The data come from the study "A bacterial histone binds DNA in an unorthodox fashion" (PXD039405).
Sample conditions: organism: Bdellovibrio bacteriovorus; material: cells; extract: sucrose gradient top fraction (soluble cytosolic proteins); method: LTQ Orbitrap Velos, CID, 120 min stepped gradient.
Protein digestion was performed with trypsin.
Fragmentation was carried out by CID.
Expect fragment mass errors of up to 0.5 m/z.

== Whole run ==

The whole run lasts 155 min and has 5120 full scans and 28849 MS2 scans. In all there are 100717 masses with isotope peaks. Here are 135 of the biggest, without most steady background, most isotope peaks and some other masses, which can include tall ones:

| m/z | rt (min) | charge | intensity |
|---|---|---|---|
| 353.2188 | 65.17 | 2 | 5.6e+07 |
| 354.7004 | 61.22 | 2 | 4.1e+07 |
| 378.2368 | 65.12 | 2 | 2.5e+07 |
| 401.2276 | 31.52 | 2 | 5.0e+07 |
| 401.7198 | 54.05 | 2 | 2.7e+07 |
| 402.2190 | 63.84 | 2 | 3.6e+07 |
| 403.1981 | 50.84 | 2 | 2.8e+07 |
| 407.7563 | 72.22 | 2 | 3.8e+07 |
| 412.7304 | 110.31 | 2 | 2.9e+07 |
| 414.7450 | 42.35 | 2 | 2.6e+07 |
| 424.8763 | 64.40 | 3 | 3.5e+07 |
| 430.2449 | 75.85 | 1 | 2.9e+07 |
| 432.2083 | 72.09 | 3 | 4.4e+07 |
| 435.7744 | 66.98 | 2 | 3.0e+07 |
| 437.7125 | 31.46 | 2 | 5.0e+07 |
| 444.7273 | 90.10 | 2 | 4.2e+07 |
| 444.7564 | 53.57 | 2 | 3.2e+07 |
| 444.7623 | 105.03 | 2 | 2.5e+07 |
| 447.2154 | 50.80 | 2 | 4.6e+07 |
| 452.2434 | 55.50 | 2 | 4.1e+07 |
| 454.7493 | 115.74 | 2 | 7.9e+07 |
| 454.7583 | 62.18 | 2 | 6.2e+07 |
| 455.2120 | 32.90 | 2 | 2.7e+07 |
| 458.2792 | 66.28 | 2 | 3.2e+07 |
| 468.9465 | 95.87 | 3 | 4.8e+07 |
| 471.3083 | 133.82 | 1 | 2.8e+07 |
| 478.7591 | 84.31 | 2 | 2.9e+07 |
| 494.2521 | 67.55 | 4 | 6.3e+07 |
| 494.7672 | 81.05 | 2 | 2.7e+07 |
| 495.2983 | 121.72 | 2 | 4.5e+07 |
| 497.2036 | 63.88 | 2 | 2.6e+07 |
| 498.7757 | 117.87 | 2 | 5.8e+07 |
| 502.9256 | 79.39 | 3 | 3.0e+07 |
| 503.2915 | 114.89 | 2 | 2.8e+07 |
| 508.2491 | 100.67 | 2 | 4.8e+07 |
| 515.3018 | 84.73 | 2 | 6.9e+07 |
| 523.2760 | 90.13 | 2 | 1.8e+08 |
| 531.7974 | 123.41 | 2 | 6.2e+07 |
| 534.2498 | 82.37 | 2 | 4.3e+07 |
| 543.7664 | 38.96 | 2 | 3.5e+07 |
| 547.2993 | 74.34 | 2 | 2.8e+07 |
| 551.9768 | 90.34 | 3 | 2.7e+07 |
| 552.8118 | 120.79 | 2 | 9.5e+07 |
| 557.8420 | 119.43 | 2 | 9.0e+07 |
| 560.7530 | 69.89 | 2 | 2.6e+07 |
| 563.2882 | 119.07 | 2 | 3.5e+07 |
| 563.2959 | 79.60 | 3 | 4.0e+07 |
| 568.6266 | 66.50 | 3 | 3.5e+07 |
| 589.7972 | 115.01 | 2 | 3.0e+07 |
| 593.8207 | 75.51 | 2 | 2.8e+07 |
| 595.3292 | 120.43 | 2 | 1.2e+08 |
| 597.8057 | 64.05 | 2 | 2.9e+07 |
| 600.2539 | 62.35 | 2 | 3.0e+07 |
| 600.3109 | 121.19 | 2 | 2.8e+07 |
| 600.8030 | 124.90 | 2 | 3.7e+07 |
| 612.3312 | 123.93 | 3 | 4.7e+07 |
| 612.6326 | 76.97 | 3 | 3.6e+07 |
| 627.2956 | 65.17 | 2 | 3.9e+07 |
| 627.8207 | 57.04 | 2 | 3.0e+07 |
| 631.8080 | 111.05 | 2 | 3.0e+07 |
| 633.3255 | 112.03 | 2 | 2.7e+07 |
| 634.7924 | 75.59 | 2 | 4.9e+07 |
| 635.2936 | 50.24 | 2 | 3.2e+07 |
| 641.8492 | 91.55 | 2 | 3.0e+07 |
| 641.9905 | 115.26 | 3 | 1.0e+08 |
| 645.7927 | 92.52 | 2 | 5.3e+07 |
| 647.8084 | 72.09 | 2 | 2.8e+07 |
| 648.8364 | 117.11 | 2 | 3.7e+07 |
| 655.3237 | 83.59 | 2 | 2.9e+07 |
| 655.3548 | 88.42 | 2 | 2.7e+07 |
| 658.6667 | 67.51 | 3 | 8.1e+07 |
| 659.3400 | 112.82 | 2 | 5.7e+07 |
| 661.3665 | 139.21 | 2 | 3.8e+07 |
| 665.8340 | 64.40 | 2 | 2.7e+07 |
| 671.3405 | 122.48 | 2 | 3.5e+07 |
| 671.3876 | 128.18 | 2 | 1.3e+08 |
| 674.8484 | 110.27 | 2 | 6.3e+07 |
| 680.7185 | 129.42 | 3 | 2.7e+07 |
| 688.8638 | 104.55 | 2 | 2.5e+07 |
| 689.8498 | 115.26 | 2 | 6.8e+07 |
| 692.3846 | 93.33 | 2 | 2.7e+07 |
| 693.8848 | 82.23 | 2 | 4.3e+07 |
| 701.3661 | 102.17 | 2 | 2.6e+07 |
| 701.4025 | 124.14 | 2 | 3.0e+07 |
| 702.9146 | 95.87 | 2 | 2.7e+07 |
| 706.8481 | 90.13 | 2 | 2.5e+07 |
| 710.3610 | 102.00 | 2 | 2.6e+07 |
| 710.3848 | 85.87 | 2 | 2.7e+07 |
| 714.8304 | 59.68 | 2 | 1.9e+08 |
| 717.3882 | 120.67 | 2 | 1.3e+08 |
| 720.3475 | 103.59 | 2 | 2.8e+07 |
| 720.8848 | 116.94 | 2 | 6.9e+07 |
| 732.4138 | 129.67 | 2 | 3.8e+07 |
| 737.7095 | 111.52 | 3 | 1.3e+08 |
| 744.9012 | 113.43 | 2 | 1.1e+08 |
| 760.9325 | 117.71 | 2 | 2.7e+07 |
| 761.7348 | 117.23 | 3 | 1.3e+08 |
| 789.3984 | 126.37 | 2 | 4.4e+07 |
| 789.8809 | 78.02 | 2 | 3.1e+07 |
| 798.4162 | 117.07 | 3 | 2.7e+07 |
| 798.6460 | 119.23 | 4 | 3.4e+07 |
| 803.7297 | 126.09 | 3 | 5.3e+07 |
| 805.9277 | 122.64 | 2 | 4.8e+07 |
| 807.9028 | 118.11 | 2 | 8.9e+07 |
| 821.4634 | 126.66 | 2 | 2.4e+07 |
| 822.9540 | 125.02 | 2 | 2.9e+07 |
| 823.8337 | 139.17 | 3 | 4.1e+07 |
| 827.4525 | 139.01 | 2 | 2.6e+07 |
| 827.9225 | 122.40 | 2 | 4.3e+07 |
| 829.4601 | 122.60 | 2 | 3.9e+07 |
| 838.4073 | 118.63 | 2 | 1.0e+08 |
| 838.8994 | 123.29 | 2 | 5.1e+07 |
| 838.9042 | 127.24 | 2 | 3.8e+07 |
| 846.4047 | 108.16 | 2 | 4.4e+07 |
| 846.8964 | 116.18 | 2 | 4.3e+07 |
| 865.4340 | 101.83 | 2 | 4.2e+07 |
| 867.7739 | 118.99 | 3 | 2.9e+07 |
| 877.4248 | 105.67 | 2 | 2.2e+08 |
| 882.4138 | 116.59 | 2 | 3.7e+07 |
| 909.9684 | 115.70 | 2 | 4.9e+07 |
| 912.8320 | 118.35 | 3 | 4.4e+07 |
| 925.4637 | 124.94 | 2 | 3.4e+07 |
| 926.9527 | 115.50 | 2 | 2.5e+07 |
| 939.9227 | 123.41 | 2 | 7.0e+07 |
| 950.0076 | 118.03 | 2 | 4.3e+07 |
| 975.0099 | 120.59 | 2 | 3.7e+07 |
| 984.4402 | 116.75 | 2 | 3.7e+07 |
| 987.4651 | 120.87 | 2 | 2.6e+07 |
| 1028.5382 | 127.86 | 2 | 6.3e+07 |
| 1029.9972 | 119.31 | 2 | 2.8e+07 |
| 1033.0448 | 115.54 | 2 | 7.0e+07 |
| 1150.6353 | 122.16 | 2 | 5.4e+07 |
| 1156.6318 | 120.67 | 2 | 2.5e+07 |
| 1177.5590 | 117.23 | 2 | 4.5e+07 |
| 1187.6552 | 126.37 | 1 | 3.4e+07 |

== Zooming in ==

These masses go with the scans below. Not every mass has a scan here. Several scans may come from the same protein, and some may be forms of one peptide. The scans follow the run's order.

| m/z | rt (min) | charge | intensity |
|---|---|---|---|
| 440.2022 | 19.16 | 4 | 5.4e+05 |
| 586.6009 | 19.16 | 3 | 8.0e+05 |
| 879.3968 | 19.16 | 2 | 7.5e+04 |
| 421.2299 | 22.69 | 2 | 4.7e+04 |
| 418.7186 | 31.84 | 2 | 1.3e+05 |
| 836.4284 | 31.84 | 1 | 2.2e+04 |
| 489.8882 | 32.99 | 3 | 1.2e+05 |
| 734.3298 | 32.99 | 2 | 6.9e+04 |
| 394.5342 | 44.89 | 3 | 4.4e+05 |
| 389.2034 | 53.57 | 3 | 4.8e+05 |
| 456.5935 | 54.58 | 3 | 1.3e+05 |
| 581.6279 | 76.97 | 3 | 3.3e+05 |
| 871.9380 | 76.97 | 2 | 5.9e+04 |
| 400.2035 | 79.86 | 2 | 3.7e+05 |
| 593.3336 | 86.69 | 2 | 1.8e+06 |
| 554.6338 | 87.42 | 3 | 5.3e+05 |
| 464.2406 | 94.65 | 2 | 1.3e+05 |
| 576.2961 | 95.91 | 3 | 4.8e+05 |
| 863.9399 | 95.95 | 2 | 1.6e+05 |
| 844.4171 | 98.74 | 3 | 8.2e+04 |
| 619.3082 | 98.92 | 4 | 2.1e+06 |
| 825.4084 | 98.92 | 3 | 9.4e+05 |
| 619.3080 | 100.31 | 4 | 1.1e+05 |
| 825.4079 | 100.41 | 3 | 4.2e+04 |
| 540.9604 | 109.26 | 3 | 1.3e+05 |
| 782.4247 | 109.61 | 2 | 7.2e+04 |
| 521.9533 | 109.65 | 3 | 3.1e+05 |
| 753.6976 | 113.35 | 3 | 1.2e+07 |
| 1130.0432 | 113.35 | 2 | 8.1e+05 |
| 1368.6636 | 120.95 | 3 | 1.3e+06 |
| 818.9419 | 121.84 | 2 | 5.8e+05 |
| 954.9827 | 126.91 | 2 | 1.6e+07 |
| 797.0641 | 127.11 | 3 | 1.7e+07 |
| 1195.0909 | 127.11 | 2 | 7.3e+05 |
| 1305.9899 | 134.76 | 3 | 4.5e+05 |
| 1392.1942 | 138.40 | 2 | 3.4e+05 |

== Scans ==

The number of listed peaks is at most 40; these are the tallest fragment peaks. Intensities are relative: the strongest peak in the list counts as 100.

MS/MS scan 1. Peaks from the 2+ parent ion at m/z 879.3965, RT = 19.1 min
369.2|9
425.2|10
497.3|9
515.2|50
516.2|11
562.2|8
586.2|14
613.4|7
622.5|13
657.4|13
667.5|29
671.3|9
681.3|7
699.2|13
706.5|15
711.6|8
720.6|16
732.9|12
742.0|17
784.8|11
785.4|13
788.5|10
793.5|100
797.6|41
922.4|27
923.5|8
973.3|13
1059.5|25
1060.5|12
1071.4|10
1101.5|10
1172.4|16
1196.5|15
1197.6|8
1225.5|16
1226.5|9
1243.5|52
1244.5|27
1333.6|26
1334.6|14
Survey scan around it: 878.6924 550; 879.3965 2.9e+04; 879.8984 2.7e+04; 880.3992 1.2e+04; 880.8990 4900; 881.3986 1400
Assigned peaks: 515.2: y5; 586.2: y6 +A; 657.4: y7 +A; 785.4: y8 +Q; 922.4: y9 +H; 1059.5: y10 +H; 1196.5: y11 +H; 1333.6: y12 +H; 667.5: y12^2; 793.5: y14^2 +HD; 425.2: b4; 562.2: b5 +H; 699.2: b6 +H; 973.3: b8 +HH; 1101.5: b9 +Q; 1172.4: b10 +A; 1243.5: b11 +A; 706.5: b13^2 +PA; 742.0: b14^2 +A; 681.3: b6-H2O; 1225.5: b11-H2O; 613.4: b11-H2O^2; 671.3: a6; 516.2: y5 M+1; 923.5: y9 M+1; 1060.5: y10 M+1; 1197.6: y11 M+1; 1244.5: b11 M+1; 1334.6: y12 M+1
Likeliest peptide: GDHDHHHHQAAPAAEK, 99%

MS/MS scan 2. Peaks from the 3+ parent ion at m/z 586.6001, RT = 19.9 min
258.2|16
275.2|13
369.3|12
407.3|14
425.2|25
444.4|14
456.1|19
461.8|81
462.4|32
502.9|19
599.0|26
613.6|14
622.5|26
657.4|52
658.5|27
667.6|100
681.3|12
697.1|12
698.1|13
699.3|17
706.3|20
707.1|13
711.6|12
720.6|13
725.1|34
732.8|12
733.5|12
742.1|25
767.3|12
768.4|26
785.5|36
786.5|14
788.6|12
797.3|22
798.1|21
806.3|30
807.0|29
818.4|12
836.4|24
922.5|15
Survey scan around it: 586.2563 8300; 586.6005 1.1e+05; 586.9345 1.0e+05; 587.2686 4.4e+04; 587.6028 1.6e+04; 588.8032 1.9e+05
Same neutral mass as scan 1, at another charge. Recurring here: scan 1's b4, b6, b13^2, b14^2, y7, y8, y9 and y12^2.
Assigned peaks: 657.4: y7; 785.5: y8 +Q; 922.5: y9 +H; 461.8: y9^2; 599.0: y11^2 +HH; 667.6: y12^2 +H; 725.1: y13^2 +D; 425.2: b4; 699.3: b6 +HH; 836.4: b7 +H; 622.5: b11^2; 706.3: b13^2 +PA; 742.1: b14^2 +A; 806.3: b15^2 +E; 768.4: y8-NH3; 681.3: b6-H2O; 818.4: b7-H2O; 258.2: y2-H2O or y5^2; 658.5: y7 M+1; 786.5: y8 M+1
Likeliest peptide: GDHDHHHHQAAPAAEK, 99%

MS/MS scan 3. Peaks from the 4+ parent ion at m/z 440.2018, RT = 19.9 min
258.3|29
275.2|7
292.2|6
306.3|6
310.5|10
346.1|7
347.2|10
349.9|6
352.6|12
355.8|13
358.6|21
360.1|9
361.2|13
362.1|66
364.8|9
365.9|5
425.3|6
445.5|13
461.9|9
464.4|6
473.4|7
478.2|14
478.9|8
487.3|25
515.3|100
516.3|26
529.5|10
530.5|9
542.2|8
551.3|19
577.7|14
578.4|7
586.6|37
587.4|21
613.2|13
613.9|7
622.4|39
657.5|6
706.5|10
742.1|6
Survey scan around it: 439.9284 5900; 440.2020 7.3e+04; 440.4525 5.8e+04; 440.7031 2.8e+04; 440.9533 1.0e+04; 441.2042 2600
Same neutral mass as scan 1, in a different charge state. The peaks in common include scan 1's b4, b13^2, b14^2, y5, y6 and y7.
Assigned peaks: 347.2: y3 +AEK; 515.3: y5 +PA; 586.6: y6 +A; 657.5: y7 +A; 461.9: y9^2 +HQ; 445.5: y12^3 +HHH; 529.5: y14^3 +HD; 425.3: b4; 487.3: b8^2; 551.3: b9^2 +Q; 622.4: b11^2 +AA; 706.5: b13^2 +PA; 742.1: b14^2 +A; 292.2: b3-H2O; 258.3: y2-H2O or y5^2; 516.3: y5 M+1
Likeliest peptide: GDHDHHHHQAAPAAEK, 99%

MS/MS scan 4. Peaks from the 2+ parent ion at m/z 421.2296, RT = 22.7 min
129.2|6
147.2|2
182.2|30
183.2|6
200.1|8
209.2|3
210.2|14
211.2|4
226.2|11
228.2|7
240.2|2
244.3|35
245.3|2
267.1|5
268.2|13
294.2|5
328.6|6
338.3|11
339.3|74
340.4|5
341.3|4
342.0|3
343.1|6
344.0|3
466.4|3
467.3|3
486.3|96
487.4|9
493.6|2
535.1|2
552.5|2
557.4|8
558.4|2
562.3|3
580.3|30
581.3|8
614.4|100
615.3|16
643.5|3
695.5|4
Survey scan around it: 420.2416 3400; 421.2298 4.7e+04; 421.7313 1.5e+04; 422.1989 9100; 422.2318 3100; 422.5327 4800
Assigned peaks: 147.2: y1 +K; 244.3: y2 +P; 486.3: y5 +AGN; 557.4: y6 +A; 614.4: y7 +G; 228.2: b2 +QV; 695.5: b8; 129.2: y1-H2O; 226.2: y2-H2O; 210.2: b2-H2O; 268.2: b3-NH3; 338.3: b4-H2O; 466.4: b6-H2O; 467.3: b6-NH3; 580.3: b7-H2O; 200.1: a2; 487.4: y5 M+1; 558.4: y6 M+1; 615.3: y7 M+1
Likeliest peptide: QVGAAGNPK, 99%

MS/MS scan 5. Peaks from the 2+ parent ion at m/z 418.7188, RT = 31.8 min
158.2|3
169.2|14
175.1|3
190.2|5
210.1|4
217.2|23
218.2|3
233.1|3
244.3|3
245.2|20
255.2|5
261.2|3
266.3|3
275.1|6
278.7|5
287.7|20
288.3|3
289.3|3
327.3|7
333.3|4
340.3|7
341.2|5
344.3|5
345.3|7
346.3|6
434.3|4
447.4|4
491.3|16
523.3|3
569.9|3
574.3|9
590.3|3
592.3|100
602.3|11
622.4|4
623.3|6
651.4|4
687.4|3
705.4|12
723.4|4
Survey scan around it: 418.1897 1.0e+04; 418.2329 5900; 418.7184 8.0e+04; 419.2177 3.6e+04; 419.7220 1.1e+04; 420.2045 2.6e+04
Assigned peaks: 175.1: y1 +R; 333.3: y3 +TG; 434.3: y4 +T; 491.3: y5 +G; 592.3: y6 +T; 723.4: y7 +M; 245.2: b2 +IM; 158.2: y1-NH3; 574.3: y6-H2O; 287.7: y6-H2O^2; 705.4: y7-H2O; 217.2: a2
Likeliest peptide: IMTGTTGR, 99%

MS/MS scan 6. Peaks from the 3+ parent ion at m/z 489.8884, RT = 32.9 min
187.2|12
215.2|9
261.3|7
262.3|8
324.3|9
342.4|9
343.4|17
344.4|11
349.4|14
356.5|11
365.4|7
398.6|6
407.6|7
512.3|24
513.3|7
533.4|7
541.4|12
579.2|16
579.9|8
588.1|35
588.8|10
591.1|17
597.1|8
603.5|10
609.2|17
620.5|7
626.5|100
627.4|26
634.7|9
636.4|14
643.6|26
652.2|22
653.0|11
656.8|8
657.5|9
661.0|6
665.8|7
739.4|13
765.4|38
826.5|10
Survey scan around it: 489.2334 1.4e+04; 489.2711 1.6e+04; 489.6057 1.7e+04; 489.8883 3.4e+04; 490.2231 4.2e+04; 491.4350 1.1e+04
Assigned peaks: 262.3: y2 +DK; 349.4: y3 +S; 512.3: y4 +Y; 626.5: y5 +N; 739.4: y6 +I; 826.5: y7 +S; 597.1: y10^2 +QHT; 398.6: y10^3; 661.0: y11^2 +Q; 541.4: b4; 365.4: b6^2 +TS; 588.1: y10-H2O^2; 356.5: b6-H2O^2; 513.3: y4 M+1; 627.4: y5 M+1
Likeliest peptide: M(+15.99)QQHTSINYSDK, 99%

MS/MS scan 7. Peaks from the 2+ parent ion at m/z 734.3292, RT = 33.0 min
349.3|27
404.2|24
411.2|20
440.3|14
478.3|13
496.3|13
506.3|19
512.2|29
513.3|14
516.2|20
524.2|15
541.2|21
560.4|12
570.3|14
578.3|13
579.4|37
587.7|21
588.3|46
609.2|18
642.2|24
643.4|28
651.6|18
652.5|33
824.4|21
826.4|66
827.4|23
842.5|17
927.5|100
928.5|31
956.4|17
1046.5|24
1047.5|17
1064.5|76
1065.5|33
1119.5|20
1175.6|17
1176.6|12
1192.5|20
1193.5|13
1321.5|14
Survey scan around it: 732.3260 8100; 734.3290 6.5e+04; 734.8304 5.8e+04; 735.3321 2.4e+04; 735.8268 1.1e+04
The same neutral mass as scan 6, at another charge and at about the same time. Recurring here: that scan's b4, y3, y4 and y7.
Assigned peaks: 349.3: y3 +SDK; 512.2: y4 +Y; 826.4: y7 +SIN; 927.5: y8 +T; 1064.5: y9 +H; 1192.5: y10 +Q; 404.2: b3 +M(+15.99)QQ; 541.2: b4 +H; 642.2: b5 +T; 842.5: b7 +SI; 956.4: b8 +N; 1119.5: b9 +Y; 560.4: b9^2; 1321.5: b11 +SD; 609.2: y5-NH3; 1046.5: y9-H2O; 1175.6: y10-NH3; 524.2: b4-NH3; 824.4: b7-H2O; 827.4: y7 M+1; 928.5: y8 M+1; 1065.5: y9 M+1; 1176.6: y10-NH3 M+1; 1193.5: y10 M+1
Likeliest peptide: M(+15.99)QQHTSINYSDK, 99%

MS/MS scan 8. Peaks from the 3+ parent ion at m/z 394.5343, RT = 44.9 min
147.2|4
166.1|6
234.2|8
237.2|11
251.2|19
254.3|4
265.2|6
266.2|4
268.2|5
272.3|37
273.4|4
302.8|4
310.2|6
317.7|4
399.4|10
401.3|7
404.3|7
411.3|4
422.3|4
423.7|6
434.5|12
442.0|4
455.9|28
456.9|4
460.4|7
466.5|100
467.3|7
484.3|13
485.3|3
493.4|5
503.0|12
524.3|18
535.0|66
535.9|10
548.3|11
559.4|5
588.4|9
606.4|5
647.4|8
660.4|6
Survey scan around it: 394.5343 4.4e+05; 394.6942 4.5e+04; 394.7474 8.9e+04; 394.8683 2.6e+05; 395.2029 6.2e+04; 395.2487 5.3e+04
Assigned peaks: 272.3: y2 +PR; 401.3: y3 +E; 548.3: y4 +M(+15.99); 647.4: y5 +V; 466.5: y7^2 +FH; 535.0: y8^2 +H; 251.2: b2 +IH; 268.2: b4^2 +FH; 455.9: b7^2 +VM(+15.99)E
Likeliest peptide: IHFHVM(+15.99)EPR, 99%

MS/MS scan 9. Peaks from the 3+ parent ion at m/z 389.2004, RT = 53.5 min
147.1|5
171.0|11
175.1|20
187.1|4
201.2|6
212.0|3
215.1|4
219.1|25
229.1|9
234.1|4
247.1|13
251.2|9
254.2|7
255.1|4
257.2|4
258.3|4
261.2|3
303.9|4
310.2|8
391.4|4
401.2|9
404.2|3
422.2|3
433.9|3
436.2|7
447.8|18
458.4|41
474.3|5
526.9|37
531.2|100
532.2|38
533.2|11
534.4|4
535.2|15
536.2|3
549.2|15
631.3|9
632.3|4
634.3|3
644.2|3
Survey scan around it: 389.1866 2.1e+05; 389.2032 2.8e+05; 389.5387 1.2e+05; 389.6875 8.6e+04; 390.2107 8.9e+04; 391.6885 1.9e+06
Relative to scan 8, the neutral mass is about 16.00 Da lighter. The peaks in common include scan 8's b2 and y3. Moved by the same mass, divided by the ion's charge: scan 8's b7^2 to 447.8, y5 to 631.3, y7^2 to 458.4, y8^2 to 526.9.
Assigned peaks: 175.1: y1 +R; 401.2: y3 +EP; 631.3: y5 +VM; 458.4: y7^2 +FH; 526.9: y8^2 +H; 251.2: b2 +IH; 535.2: b4 +FH; 634.3: b5 +V; 447.8: b7^2 +ME; 254.2: y2-H2O; 536.2: b4 M+1; 632.3: y5 M+1
Likeliest peptide: IHFHVMEPR, 90%

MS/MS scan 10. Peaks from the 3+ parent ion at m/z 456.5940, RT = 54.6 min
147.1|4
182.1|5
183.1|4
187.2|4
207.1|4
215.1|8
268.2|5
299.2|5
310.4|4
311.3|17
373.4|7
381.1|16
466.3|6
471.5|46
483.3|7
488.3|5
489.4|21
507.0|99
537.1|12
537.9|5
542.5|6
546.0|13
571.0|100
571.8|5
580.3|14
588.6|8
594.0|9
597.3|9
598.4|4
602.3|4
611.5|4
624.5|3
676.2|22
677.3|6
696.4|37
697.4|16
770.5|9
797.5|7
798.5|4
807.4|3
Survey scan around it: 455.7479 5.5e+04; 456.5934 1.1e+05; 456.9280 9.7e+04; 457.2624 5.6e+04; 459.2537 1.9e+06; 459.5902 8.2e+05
Assigned peaks: 147.1: y1 +K; 373.4: y3 +LI; 187.2: y3^2; 488.3: y4 +D; 770.5: y6 +PK(+57.02); 471.5: y8^2 +GN; 507.0: y9^2 +A; 542.5: y10^2 +A; 571.0: y11^2 +G; 381.1: y11^3; 268.2: b3-NH3; 466.3: b6-H2O; 580.3: b7-H2O; 489.4: b10-H2O^2; 546.0: b11-H2O^2
Likeliest peptide: QVGAAGNPK(+57.02)DLIK, 70%

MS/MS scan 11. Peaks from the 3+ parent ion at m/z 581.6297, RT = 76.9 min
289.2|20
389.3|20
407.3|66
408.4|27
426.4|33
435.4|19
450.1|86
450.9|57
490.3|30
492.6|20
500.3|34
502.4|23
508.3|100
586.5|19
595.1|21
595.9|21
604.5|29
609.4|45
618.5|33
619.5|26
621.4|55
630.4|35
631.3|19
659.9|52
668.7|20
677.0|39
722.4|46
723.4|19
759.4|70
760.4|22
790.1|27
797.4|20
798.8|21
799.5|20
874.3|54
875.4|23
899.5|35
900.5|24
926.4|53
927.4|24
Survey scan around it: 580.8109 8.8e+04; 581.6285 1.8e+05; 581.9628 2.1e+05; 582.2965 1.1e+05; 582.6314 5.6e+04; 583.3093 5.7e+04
Assigned peaks: 407.3: y3 +PYK; 508.3: y4 +T; 621.4: y5 +I; 722.4: y6 +T; 435.4: y7^2 +M(+15.99); 492.6: y8^2 +D; 389.3: b3 +KPY; 630.4: b5 +QL; 874.3: b7 +ED; 618.5: b10^2 +M(+15.99)TI; 500.3: b4-NH3; 502.4: b8-H2O^2; 659.9: b11-H2O^2; 790.1: b13-H2O^2; 668.7: b11^2 or y11-H2O^2; 759.4: b6 or y12^2; 798.8: b13^2 or y13-H2O^2; 723.4: y6 M+1; 875.4: b7 M+1
Likeliest peptide: KPYQLEDM(+15.99)TITPYK, 99%

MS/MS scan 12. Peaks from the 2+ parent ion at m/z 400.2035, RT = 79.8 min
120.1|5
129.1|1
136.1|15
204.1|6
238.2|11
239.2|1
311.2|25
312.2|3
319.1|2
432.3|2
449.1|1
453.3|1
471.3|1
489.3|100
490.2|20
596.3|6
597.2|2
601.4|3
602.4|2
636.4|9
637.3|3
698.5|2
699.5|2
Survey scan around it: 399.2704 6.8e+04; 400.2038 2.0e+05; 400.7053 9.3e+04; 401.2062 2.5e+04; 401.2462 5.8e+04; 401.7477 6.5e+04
Assigned peaks: 204.1: y2 +GK; 319.1: y3 +D; 489.3: y5 +GI; 636.4: y6 +F; 311.2: b2 +YF; 596.3: b5 +GID; 120.1: imm(F); 490.2: y5 M+1; 597.2: b5 M+1; 637.3: y6 M+1
Likeliest peptide: YFGIDGK, 98%

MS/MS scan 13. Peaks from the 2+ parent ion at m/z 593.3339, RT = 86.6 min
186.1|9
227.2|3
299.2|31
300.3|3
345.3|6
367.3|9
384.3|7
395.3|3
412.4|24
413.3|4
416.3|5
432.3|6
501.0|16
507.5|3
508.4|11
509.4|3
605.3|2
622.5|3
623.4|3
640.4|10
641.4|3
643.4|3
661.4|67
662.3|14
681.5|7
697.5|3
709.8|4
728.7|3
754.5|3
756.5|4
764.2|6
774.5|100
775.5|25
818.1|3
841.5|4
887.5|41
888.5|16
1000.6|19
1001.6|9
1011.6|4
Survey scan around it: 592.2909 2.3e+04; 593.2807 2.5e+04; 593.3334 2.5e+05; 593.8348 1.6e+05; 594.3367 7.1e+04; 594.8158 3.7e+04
Assigned peaks: 345.3: y3 +GIR; 432.3: y4 +S; 661.4: y7 +DGG; 774.5: y8 +L; 887.5: y9 +I; 1000.6: y10 +L; 501.0: y10^2; 186.1: b2 +GQ; 299.2: b3 +L; 412.4: b4 +I; 640.4: b6 +LD; 697.5: b7 +G; 754.5: b8 +G; 841.5: b9 +S; 1011.6: b11 +GI; 643.4: y7-H2O; 756.5: y8-H2O; 395.3: b4-NH3; 508.4: b5-NH3; 622.5: b6-H2O; 623.4: b6-NH3; 384.3: a4; 413.3: b4 M+1; 509.4: b5-NH3 M+1; 641.4: b6 M+1; 662.3: y7 M+1; 775.5: y8 M+1; 888.5: y9 M+1; 1001.6: y10 M+1
Likeliest peptide: GQLILDGGSGIR, 99%

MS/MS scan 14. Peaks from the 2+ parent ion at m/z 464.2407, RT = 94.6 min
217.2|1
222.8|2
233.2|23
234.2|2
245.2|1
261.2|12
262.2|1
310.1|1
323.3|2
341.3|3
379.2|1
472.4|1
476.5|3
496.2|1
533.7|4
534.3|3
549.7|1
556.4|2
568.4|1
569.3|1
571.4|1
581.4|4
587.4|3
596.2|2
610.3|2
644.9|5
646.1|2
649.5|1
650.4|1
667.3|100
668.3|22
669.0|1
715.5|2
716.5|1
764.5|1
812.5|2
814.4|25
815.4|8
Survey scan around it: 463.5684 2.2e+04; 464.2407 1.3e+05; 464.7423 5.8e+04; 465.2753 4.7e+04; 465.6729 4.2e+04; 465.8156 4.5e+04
Assigned peaks: 610.3: y4; 667.3: y5 +G; 814.4: y6 +F; 261.2: b2 +IF; 233.2: a2; 668.3: y5 M+1; 815.4: y6 M+1
Likeliest peptide: IFGNWYK, 99%

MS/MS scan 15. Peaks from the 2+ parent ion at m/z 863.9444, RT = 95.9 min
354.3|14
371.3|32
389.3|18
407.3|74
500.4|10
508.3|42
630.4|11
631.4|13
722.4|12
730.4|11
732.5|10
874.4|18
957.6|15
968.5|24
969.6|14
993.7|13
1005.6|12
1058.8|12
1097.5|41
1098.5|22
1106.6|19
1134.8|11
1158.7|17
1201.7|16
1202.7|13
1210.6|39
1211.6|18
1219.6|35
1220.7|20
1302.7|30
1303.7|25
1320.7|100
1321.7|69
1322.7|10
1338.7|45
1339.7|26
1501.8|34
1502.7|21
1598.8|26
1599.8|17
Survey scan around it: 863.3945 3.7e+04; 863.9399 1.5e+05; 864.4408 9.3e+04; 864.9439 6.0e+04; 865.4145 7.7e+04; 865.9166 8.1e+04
Compared with scan 11, the neutral mass is about 15.99 Da lighter. Recurring here: that scan's b3, b5, b7, y3, y4 and y6.
Assigned peaks: 407.3: y3 +PYK; 508.3: y4 +T; 722.4: y6 +TI; 968.5: y8 +DM; 1097.5: y9 +E; 1210.6: y10 +L; 1338.7: y11 +Q; 1501.8: y12 +Y; 1598.8: y13 +P; 389.3: b3 +KPY; 630.4: b5 +QL; 874.4: b7 +ED; 1005.6: b8 +M; 1106.6: b9 +T; 1219.6: b10 +I; 1320.7: b11 +T; 371.3: b3-H2O; 500.4: b4-NH3; 1201.7: b10-H2O; 1302.7: b11-H2O; 969.6: y8 M+1; 1098.5: y9 M+1; 1211.6: y10 M+1; 1220.7: b10 M+1; 1321.7: b11 M+1; 1339.7: y11 M+1; 1502.7: y12 M+1; 1599.8: y13 M+1
Likeliest peptide: KPYQLEDMTITPYK, 99%

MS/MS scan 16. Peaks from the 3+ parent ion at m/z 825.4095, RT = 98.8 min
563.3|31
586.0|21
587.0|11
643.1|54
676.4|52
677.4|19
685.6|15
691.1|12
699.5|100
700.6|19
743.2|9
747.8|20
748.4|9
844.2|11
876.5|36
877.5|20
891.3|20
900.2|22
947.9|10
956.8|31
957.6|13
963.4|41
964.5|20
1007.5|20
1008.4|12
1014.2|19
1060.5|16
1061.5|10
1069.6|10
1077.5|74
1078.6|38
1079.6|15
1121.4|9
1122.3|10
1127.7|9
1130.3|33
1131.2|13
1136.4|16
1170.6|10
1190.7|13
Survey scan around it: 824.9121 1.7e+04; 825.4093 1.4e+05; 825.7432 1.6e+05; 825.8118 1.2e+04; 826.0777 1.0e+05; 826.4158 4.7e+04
Assigned peaks: 563.3: y5; 876.5: y8 +SLL; 963.4: y9 +S; 1077.5: y10 +N; 1190.7: y11 +L; 1130.3: y20^2; 1007.5: b9; 1170.6: b10 +Y; 586.0: b10^2; 643.1: b11^2 +N; 699.5: b12^2 +L; 900.2: b16^2; 1014.2: b18^2 +LD; 1060.5: y10-NH3; 1069.6: b19-H2O^2; 676.4: y6 or b18^3; 956.8: b17^2 or y17^2; 877.5: y8 M+1; 964.5: y9 M+1; 1008.4: b9 M+1; 1061.5: y10-NH3 M+1
Likeliest peptide: SKPLHDESIYNLNSSLLDEDGK, 99%

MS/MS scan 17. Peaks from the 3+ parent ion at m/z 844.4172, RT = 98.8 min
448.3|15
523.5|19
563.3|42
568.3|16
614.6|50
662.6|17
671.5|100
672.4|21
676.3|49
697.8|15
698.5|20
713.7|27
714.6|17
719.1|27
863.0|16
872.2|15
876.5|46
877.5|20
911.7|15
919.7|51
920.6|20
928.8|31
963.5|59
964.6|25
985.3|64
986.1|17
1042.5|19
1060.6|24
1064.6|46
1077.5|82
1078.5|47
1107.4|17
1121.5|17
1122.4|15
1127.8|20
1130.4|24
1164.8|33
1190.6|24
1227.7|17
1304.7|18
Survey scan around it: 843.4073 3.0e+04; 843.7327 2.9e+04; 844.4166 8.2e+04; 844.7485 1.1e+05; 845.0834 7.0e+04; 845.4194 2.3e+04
Relative to scan 16, the neutral mass is about 57.02 Da heavier. Shared peaks include scan 16's y5, y8, y9, y10, y11 and y20^2. Moved by the same mass, divided by the ion's charge: that scan's b9 to 1064.6, b10 to 1227.7, b10^2 to 614.6, b11^2 to 671.5, b16^2 to 928.8.
Assigned peaks: 448.3: y4; 563.3: y5 +D; 676.3: y6 +L; 876.5: y8 +SL; 963.5: y9 +S; 1077.5: y10 +N; 1190.6: y11 +L; 1304.7: y12 +N; 1130.4: y20^2; 1064.6: b9; 1227.7: b10 +Y; 614.6: b10^2; 671.5: b11^2 +N; 872.2: b15^2; 928.8: b16^2 +L; 985.3: b17^2 +L; 1042.5: b18^2 +D; 1107.4: b19^2 +E; 1164.8: b20^2 +D; 1060.6: y10-NH3; 662.6: b11-H2O^2; 863.0: b15-H2O^2; 877.5: y8 M+1; 964.6: y9 M+1; 1078.5: y10 M+1
Likeliest peptide: SK(+57.02)PLHDESIYNLNSSLLDEDGK, 60%; alternatively SKPLH(+57.02)DESIYNLNSSLLDEDGK, 10%
The fragments leave the site open.

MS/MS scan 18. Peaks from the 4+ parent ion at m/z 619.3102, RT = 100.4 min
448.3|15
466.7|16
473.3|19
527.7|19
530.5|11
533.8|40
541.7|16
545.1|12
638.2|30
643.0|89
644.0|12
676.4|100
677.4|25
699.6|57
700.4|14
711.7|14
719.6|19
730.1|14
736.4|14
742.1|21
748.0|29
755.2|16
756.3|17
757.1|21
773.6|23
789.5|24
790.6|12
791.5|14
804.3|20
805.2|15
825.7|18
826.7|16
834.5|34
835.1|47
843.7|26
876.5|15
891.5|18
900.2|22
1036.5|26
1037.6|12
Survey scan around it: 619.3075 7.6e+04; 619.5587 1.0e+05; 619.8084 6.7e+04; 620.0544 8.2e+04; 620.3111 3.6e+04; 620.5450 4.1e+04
Same neutral mass as scan 16, in a different charge state, but 2 min later. The peaks in common include that scan's b11^2, b12^2, b16^2 and y8.
Assigned peaks: 448.3: y4; 676.4: y6 +LD; 789.5: y7 +L; 876.5: y8 +S; 834.5: y15^2; 643.0: b11^2; 699.6: b12^2 +L; 756.3: b13^2 +N; 533.8: b14^3 +S; 843.7: b15^2 +S; 900.2: b16^2 +L; 677.4: y6 M+1; 790.6: y7 M+1
Likeliest peptide: SKPLHDESIYNLNSSLLDEDGK, 99%

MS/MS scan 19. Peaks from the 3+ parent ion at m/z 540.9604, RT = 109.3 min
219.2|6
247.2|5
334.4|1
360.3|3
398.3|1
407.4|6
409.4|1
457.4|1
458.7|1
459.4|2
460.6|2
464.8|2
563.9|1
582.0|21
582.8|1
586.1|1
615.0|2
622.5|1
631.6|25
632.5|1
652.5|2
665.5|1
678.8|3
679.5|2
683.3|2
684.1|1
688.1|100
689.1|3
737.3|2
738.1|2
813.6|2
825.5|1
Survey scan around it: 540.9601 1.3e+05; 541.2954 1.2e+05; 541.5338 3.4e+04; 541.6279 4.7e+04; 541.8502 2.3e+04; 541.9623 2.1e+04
Assigned peaks: 407.4: y7^2; 582.0: y10^2 +SFD; 631.6: y11^2 +V; 688.1: y12^2 +L; 247.2: b2 +FV; 360.3: b3 +L; 219.2: a2
Likeliest peptide: FVLVSFDPAK(+57.02)DTPK, 65%

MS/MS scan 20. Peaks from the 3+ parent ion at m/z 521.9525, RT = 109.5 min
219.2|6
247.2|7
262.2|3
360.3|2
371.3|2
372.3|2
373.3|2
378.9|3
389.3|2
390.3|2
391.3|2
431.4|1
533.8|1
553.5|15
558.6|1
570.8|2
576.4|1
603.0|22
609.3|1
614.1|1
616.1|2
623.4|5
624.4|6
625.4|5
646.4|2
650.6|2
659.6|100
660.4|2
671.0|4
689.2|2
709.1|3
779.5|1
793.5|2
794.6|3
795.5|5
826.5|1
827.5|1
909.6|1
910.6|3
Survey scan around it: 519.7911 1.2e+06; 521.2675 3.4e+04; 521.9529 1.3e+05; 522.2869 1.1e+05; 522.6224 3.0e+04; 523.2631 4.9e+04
Assigned peaks: 378.9: y7^2; 603.0: y11^2; 709.1: y13^2 +VL; 247.2: b2 +FV; 360.3: b3 +L; 650.6: y12-H2O^2; 219.2: a2; 659.6: y6 or y12^2
Likeliest peptide: FVLVSFDPAKDTPK, 99%

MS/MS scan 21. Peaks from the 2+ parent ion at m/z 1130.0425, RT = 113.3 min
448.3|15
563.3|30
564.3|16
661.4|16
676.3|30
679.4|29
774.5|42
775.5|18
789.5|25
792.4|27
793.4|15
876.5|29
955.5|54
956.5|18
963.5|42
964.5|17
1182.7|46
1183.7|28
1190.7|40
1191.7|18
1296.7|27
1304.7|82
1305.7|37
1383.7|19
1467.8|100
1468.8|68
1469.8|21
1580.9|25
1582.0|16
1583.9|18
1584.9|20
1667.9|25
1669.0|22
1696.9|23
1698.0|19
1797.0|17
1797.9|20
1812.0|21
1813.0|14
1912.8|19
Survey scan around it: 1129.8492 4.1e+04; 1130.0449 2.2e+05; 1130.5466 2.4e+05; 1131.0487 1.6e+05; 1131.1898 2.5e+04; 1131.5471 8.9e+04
Relative to scan 16, this peptide measures about 215.14 Da lighter. The peaks in common include scan 16's y5, y8, y9 and y11. Shifted by that mass: that scan's b9 to 792.4 (b7 here), b10 to 955.5 (b8 here).
Assigned peaks: 448.3: y4; 563.3: y5 +D; 676.3: y6 +L; 789.5: y7 +L; 876.5: y8 +S; 963.5: y9 +S; 1190.7: y11 +LN; 1304.7: y12 +N; 1467.8: y13 +Y; 1580.9: y14 +I; 1667.9: y15 +S; 1797.0: y16 +E; 679.4: b6; 792.4: b7 +I; 955.5: b8 +Y; 1182.7: b10 +NL; 1296.7: b11 +N; 1383.7: b12 +S; 1583.9: b14 +SL; 1696.9: b15 +L; 1812.0: b16 +D; 661.4: b6-H2O; 774.5: b7-H2O; 775.5: b7-H2O M+1; 793.4: b7 M+1; 956.5: b8 M+1; 964.5: y9 M+1; 1183.7: b10 M+1; 1191.7: y11 M+1; 1305.7: y12 M+1; 1468.8: y13 M+1; 1582.0: y14 M+1; 1584.9: b14 M+1; 1669.0: y15 M+1; 1698.0: b15 M+1; 1797.9: y16 M+1; 1813.0: b16 M+1
Likeliest peptide: PLHDESIYNLNSSLLDEDGK, 98%

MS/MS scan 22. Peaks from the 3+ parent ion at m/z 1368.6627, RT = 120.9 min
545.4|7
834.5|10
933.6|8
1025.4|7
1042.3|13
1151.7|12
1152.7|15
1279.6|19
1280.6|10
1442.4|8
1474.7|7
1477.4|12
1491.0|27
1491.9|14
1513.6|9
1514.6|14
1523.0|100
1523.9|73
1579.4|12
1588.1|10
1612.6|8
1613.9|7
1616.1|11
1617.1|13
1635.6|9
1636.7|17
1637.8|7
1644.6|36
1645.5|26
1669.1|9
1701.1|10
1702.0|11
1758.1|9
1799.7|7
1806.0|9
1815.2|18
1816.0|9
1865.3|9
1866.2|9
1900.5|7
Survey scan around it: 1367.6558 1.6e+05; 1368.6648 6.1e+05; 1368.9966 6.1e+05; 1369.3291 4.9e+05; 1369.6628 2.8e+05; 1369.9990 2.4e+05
Assigned peaks: none
Likeliest peptide: not identified

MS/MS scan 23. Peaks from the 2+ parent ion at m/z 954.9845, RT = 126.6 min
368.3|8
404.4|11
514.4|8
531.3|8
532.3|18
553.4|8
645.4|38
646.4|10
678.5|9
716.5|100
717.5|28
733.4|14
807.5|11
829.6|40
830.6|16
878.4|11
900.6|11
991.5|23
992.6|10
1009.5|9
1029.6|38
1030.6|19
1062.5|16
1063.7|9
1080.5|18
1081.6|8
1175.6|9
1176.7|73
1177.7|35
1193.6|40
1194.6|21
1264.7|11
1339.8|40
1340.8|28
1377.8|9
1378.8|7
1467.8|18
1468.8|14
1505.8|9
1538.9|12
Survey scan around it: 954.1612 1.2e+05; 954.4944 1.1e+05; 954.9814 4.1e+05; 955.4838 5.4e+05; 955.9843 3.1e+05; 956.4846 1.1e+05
Assigned peaks: none
Likeliest peptide: unassigned

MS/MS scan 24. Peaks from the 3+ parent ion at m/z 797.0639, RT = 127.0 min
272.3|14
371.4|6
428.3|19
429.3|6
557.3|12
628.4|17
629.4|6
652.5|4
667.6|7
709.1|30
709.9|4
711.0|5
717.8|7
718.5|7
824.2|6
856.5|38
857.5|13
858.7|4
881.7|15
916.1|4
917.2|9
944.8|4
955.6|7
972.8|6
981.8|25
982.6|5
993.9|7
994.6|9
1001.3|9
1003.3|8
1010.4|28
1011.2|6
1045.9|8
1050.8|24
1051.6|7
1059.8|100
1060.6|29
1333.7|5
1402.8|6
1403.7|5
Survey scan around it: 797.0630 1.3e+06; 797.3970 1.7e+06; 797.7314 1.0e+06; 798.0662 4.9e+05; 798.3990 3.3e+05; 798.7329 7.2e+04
Assigned peaks: 272.3: y2 +PR; 371.4: y3 +V; 428.3: y4 +G; 557.3: y5 +E; 628.4: y6 +A; 856.5: y8 +LD; 955.6: y9 +V; 1333.7: b12; 667.6: b12^2; 717.8: b13^2 +T; 824.2: b15^2 +VL; 881.7: b16^2 +D; 917.2: b17^2 +A; 981.8: b18^2 +E; 1010.4: b19^2 +G; 1059.8: b20^2 +V; 709.1: b13-H2O^2; 1001.3: b19-H2O^2; 1050.8: b20-H2O^2; 429.3: y4 M+1; 629.4: y6 M+1; 857.5: y8 M+1
Likeliest peptide: VEGGDYDHSFIITVLDAEGVPR, 90%

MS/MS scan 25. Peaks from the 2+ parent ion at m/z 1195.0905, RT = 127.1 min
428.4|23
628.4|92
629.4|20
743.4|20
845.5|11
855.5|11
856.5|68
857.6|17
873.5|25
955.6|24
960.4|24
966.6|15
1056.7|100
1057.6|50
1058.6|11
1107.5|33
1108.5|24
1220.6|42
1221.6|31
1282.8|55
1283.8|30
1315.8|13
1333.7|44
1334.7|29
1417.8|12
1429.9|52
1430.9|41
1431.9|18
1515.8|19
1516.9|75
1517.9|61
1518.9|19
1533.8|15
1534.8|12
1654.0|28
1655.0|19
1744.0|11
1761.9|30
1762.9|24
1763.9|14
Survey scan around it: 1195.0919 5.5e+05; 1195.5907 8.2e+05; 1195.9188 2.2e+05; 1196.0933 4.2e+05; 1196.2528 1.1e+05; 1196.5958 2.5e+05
Same neutral mass as scan 24, at another charge and at about the same time. The peaks in common include scan 24's b12, y4, y6, y8 and y9.
Assigned peaks: 428.4: y4; 628.4: y6 +AE; 743.4: y7 +D; 856.5: y8 +L; 955.6: y9 +V; 1056.7: y10 +T; 1282.8: y12 +II; 1429.9: y13 +F; 1516.9: y14 +S; 1654.0: y15 +H; 966.6: y17^2 +YD; 873.5: b8; 960.4: b9 +S; 1107.5: b10 +F; 1220.6: b11 +I; 1333.7: b12 +I; 1533.8: b14 +TV; 1761.9: b16 +LD; 855.5: b8-H2O; 1315.8: b12-H2O; 1515.8: b14-H2O; 1744.0: b16-H2O; 845.5: a8; 629.4: y6 M+1; 857.6: y8 M+1; 1057.6: y10 M+1; 1108.5: b10 M+1; 1221.6: b11 M+1; 1283.8: y12 M+1; 1334.7: b12 M+1; 1430.9: y13 M+1; 1517.9: y14 M+1; 1534.8: b14 M+1; 1655.0: y15 M+1; 1762.9: b16 M+1
Likeliest peptide: VEGGDYDHSFIITVLDAEGVPR, 99%

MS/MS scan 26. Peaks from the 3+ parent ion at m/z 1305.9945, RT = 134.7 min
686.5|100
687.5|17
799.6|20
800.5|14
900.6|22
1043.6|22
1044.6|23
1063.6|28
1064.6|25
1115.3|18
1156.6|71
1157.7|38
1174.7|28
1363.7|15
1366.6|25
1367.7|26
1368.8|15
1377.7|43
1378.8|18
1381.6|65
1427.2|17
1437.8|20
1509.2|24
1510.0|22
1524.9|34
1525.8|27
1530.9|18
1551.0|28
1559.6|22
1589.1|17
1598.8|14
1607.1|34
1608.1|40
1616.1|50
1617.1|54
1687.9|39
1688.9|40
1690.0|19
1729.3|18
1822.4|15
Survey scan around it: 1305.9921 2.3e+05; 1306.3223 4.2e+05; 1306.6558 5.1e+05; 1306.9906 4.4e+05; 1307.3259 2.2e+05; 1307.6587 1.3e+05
Assigned peaks: 686.5: y6; 900.6: y8 +TL; 1063.6: y9 +Y; 1377.7: y12 +DAQ; 1524.9: y13 +F; 1687.9: y14 +Y; 1043.6: b9; 1156.6: b10 +L; 1115.3: b19^2; 1427.2: b24^2; 1509.2: b25^2 +Y; 1616.1: b27^2 +TL; 1729.3: b29^2 +PE; 1174.7: y10-NH3; 1607.1: b27-H2O^2; 799.6: y7 or b7; 1559.6: y26^2 or b26^2; 687.5: y6 M+1; 1157.7: b10 M+1; 1378.8: y12 M+1; 1525.8: y13 M+1; 1688.9: y14 M+1
Likeliest peptide: ITREELGEDLPLYQNVNLMYFDAQYTLPELAEK, 90%

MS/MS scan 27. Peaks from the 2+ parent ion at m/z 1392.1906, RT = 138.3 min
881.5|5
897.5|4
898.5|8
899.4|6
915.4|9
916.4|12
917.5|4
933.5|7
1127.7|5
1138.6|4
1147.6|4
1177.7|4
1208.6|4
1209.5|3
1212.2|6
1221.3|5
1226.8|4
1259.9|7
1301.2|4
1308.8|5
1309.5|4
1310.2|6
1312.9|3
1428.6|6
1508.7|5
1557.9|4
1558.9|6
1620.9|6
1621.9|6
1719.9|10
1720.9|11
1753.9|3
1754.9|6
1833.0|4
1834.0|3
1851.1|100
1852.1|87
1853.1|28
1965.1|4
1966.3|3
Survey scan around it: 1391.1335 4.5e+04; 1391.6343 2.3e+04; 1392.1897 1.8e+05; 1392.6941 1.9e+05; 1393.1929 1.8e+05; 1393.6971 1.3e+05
Assigned peaks: 1557.9: y13; 1753.9: y15 +PV; 1851.1: y16 +P; 933.5: b9; 1226.8: b12 +PPV; 1833.0: y16-H2O; 915.4: b9-H2O; 916.4: b9-NH3; 1208.6: b12-H2O; 917.5: b9-NH3 M+1; 1834.0: y16-H2O M+1; 1852.1: y16 M+1
Likeliest peptide: FASANQNSLPPVEWDFAHEGLEIVL, 90%

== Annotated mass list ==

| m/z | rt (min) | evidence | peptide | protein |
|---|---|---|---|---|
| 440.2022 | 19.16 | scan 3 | GDHDHHHHQAAPAAEK | Probable signale peptide (Q6MK10) |
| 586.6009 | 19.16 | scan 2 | GDHDHHHHQAAPAAEK | Probable signale peptide (Q6MK10) |
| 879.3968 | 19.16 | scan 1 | GDHDHHHHQAAPAAEK | Probable signale peptide (Q6MK10) |
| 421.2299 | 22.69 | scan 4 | QVGAAGNPK | Probable signale peptide (Q6MK10) |
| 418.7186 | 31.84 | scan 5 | IMTGTTGR | Metallo-beta-lactamase superfamily protein (Q6MI25) |
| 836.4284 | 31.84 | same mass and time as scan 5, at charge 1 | IMTGTTGR | Metallo-beta-lactamase superfamily protein (Q6MI25) |
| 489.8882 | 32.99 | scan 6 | M(+15.99)QQHTSINYSDK | GAF domain-containing protein (Q6MHM4) |
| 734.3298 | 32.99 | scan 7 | M(+15.99)QQHTSINYSDK | GAF domain-containing protein (Q6MHM4) |
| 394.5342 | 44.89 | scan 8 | IHFHVM(+15.99)EPR | Metallo-beta-lactamase superfamily protein (Q6MI25) |
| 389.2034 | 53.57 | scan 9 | IHFHVMEPR | Metallo-beta-lactamase superfamily protein (Q6MI25) |
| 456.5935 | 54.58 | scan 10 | QVGAAGNPK(+57.02)DLIK (uncertain) | Probable signale peptide (Q6MK10), if the peptide is right |
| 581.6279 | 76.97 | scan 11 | KPYQLEDM(+15.99)TITPYK | Metallo-beta-lactamase superfamily protein (Q6MI25) |
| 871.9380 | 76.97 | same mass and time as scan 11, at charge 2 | KPYQLEDM(+15.99)TITPYK | Metallo-beta-lactamase superfamily protein (Q6MI25) |
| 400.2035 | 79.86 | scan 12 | YFGIDGK | Uncharacterized protein (Q6MNX3) |
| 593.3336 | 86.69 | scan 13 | GQLILDGGSGIR | Metallo-beta-lactamase superfamily protein (Q6MI25) |
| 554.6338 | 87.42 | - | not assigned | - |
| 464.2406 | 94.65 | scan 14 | IFGNWYK | Uncharacterized protein (Q6MNX3) |
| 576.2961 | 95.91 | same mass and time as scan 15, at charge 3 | KPYQLEDMTITPYK | Metallo-beta-lactamase superfamily protein (Q6MI25) |
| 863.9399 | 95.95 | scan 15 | KPYQLEDMTITPYK | Metallo-beta-lactamase superfamily protein (Q6MI25) |
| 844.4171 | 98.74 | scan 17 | SK(+57.02)PLHDESIYNLNSSLLDEDGK (uncertain) | Probable signale peptide (Q6MK10), if the peptide is right |
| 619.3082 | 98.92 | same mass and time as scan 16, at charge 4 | SKPLHDESIYNLNSSLLDEDGK | Probable signale peptide (Q6MK10) |
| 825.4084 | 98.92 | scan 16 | SKPLHDESIYNLNSSLLDEDGK | Probable signale peptide (Q6MK10) |
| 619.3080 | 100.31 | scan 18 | SKPLHDESIYNLNSSLLDEDGK | Probable signale peptide (Q6MK10) |
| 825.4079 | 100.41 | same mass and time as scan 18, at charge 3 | SKPLHDESIYNLNSSLLDEDGK | Probable signale peptide (Q6MK10) |
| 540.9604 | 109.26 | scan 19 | FVLVSFDPAK(+57.02)DTPK (uncertain) | Probable signale peptide (Q6MK10), if the peptide is right |
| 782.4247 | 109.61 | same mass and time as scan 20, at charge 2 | FVLVSFDPAKDTPK | Probable signale peptide (Q6MK10) |
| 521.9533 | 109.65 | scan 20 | FVLVSFDPAKDTPK | Probable signale peptide (Q6MK10) |
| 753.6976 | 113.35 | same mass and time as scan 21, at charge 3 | PLHDESIYNLNSSLLDEDGK | Probable signale peptide (Q6MK10) |
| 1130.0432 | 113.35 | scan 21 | PLHDESIYNLNSSLLDEDGK | Probable signale peptide (Q6MK10) |
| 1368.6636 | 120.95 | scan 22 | not assigned | - |
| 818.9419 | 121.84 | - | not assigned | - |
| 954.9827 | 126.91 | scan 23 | not assigned | - |
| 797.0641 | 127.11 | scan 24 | VEGGDYDHSFIITVLDAEGVPR | Probable signale peptide (Q6MK10) |
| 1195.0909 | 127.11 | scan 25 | VEGGDYDHSFIITVLDAEGVPR | Probable signale peptide (Q6MK10) |
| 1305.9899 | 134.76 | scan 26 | ITREELGEDLPLYQNVNLMYFDAQYTLPELAEK | Metallo-beta-lactamase superfamily protein (Q6MI25) |
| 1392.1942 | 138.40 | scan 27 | FASANQNSLPPVEWDFAHEGLEIVL | Metallo-beta-lactamase superfamily protein (Q6MI25) |

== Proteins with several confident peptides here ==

- Scans 1, 2, 3, 4, 16, 18, 20, 21, 24 and 25: 6 peptides of Probable signale peptide (Bd2606, Q6MK10). These scans cover residues 22-59, 108-121, 161-182 and 185-193 of its 200 residues. Scans 10, 17 and 19 may belong here too.
- Scans 5, 8, 9, 11, 13, 15, 26 and 27: 6 peptides of Metallo-beta-lactamase superfamily protein (Bd3353, Q6MI25). These scans cover residues 74-85, 91-98, 164-186, 216-248 and 302-326 of its 326 residues.
- Scans 12 and 14: 2 peptides of Uncharacterized protein (Bd1104, Q6MNX3). These scans cover residues 212-218 and 251-257 of its 286 residues.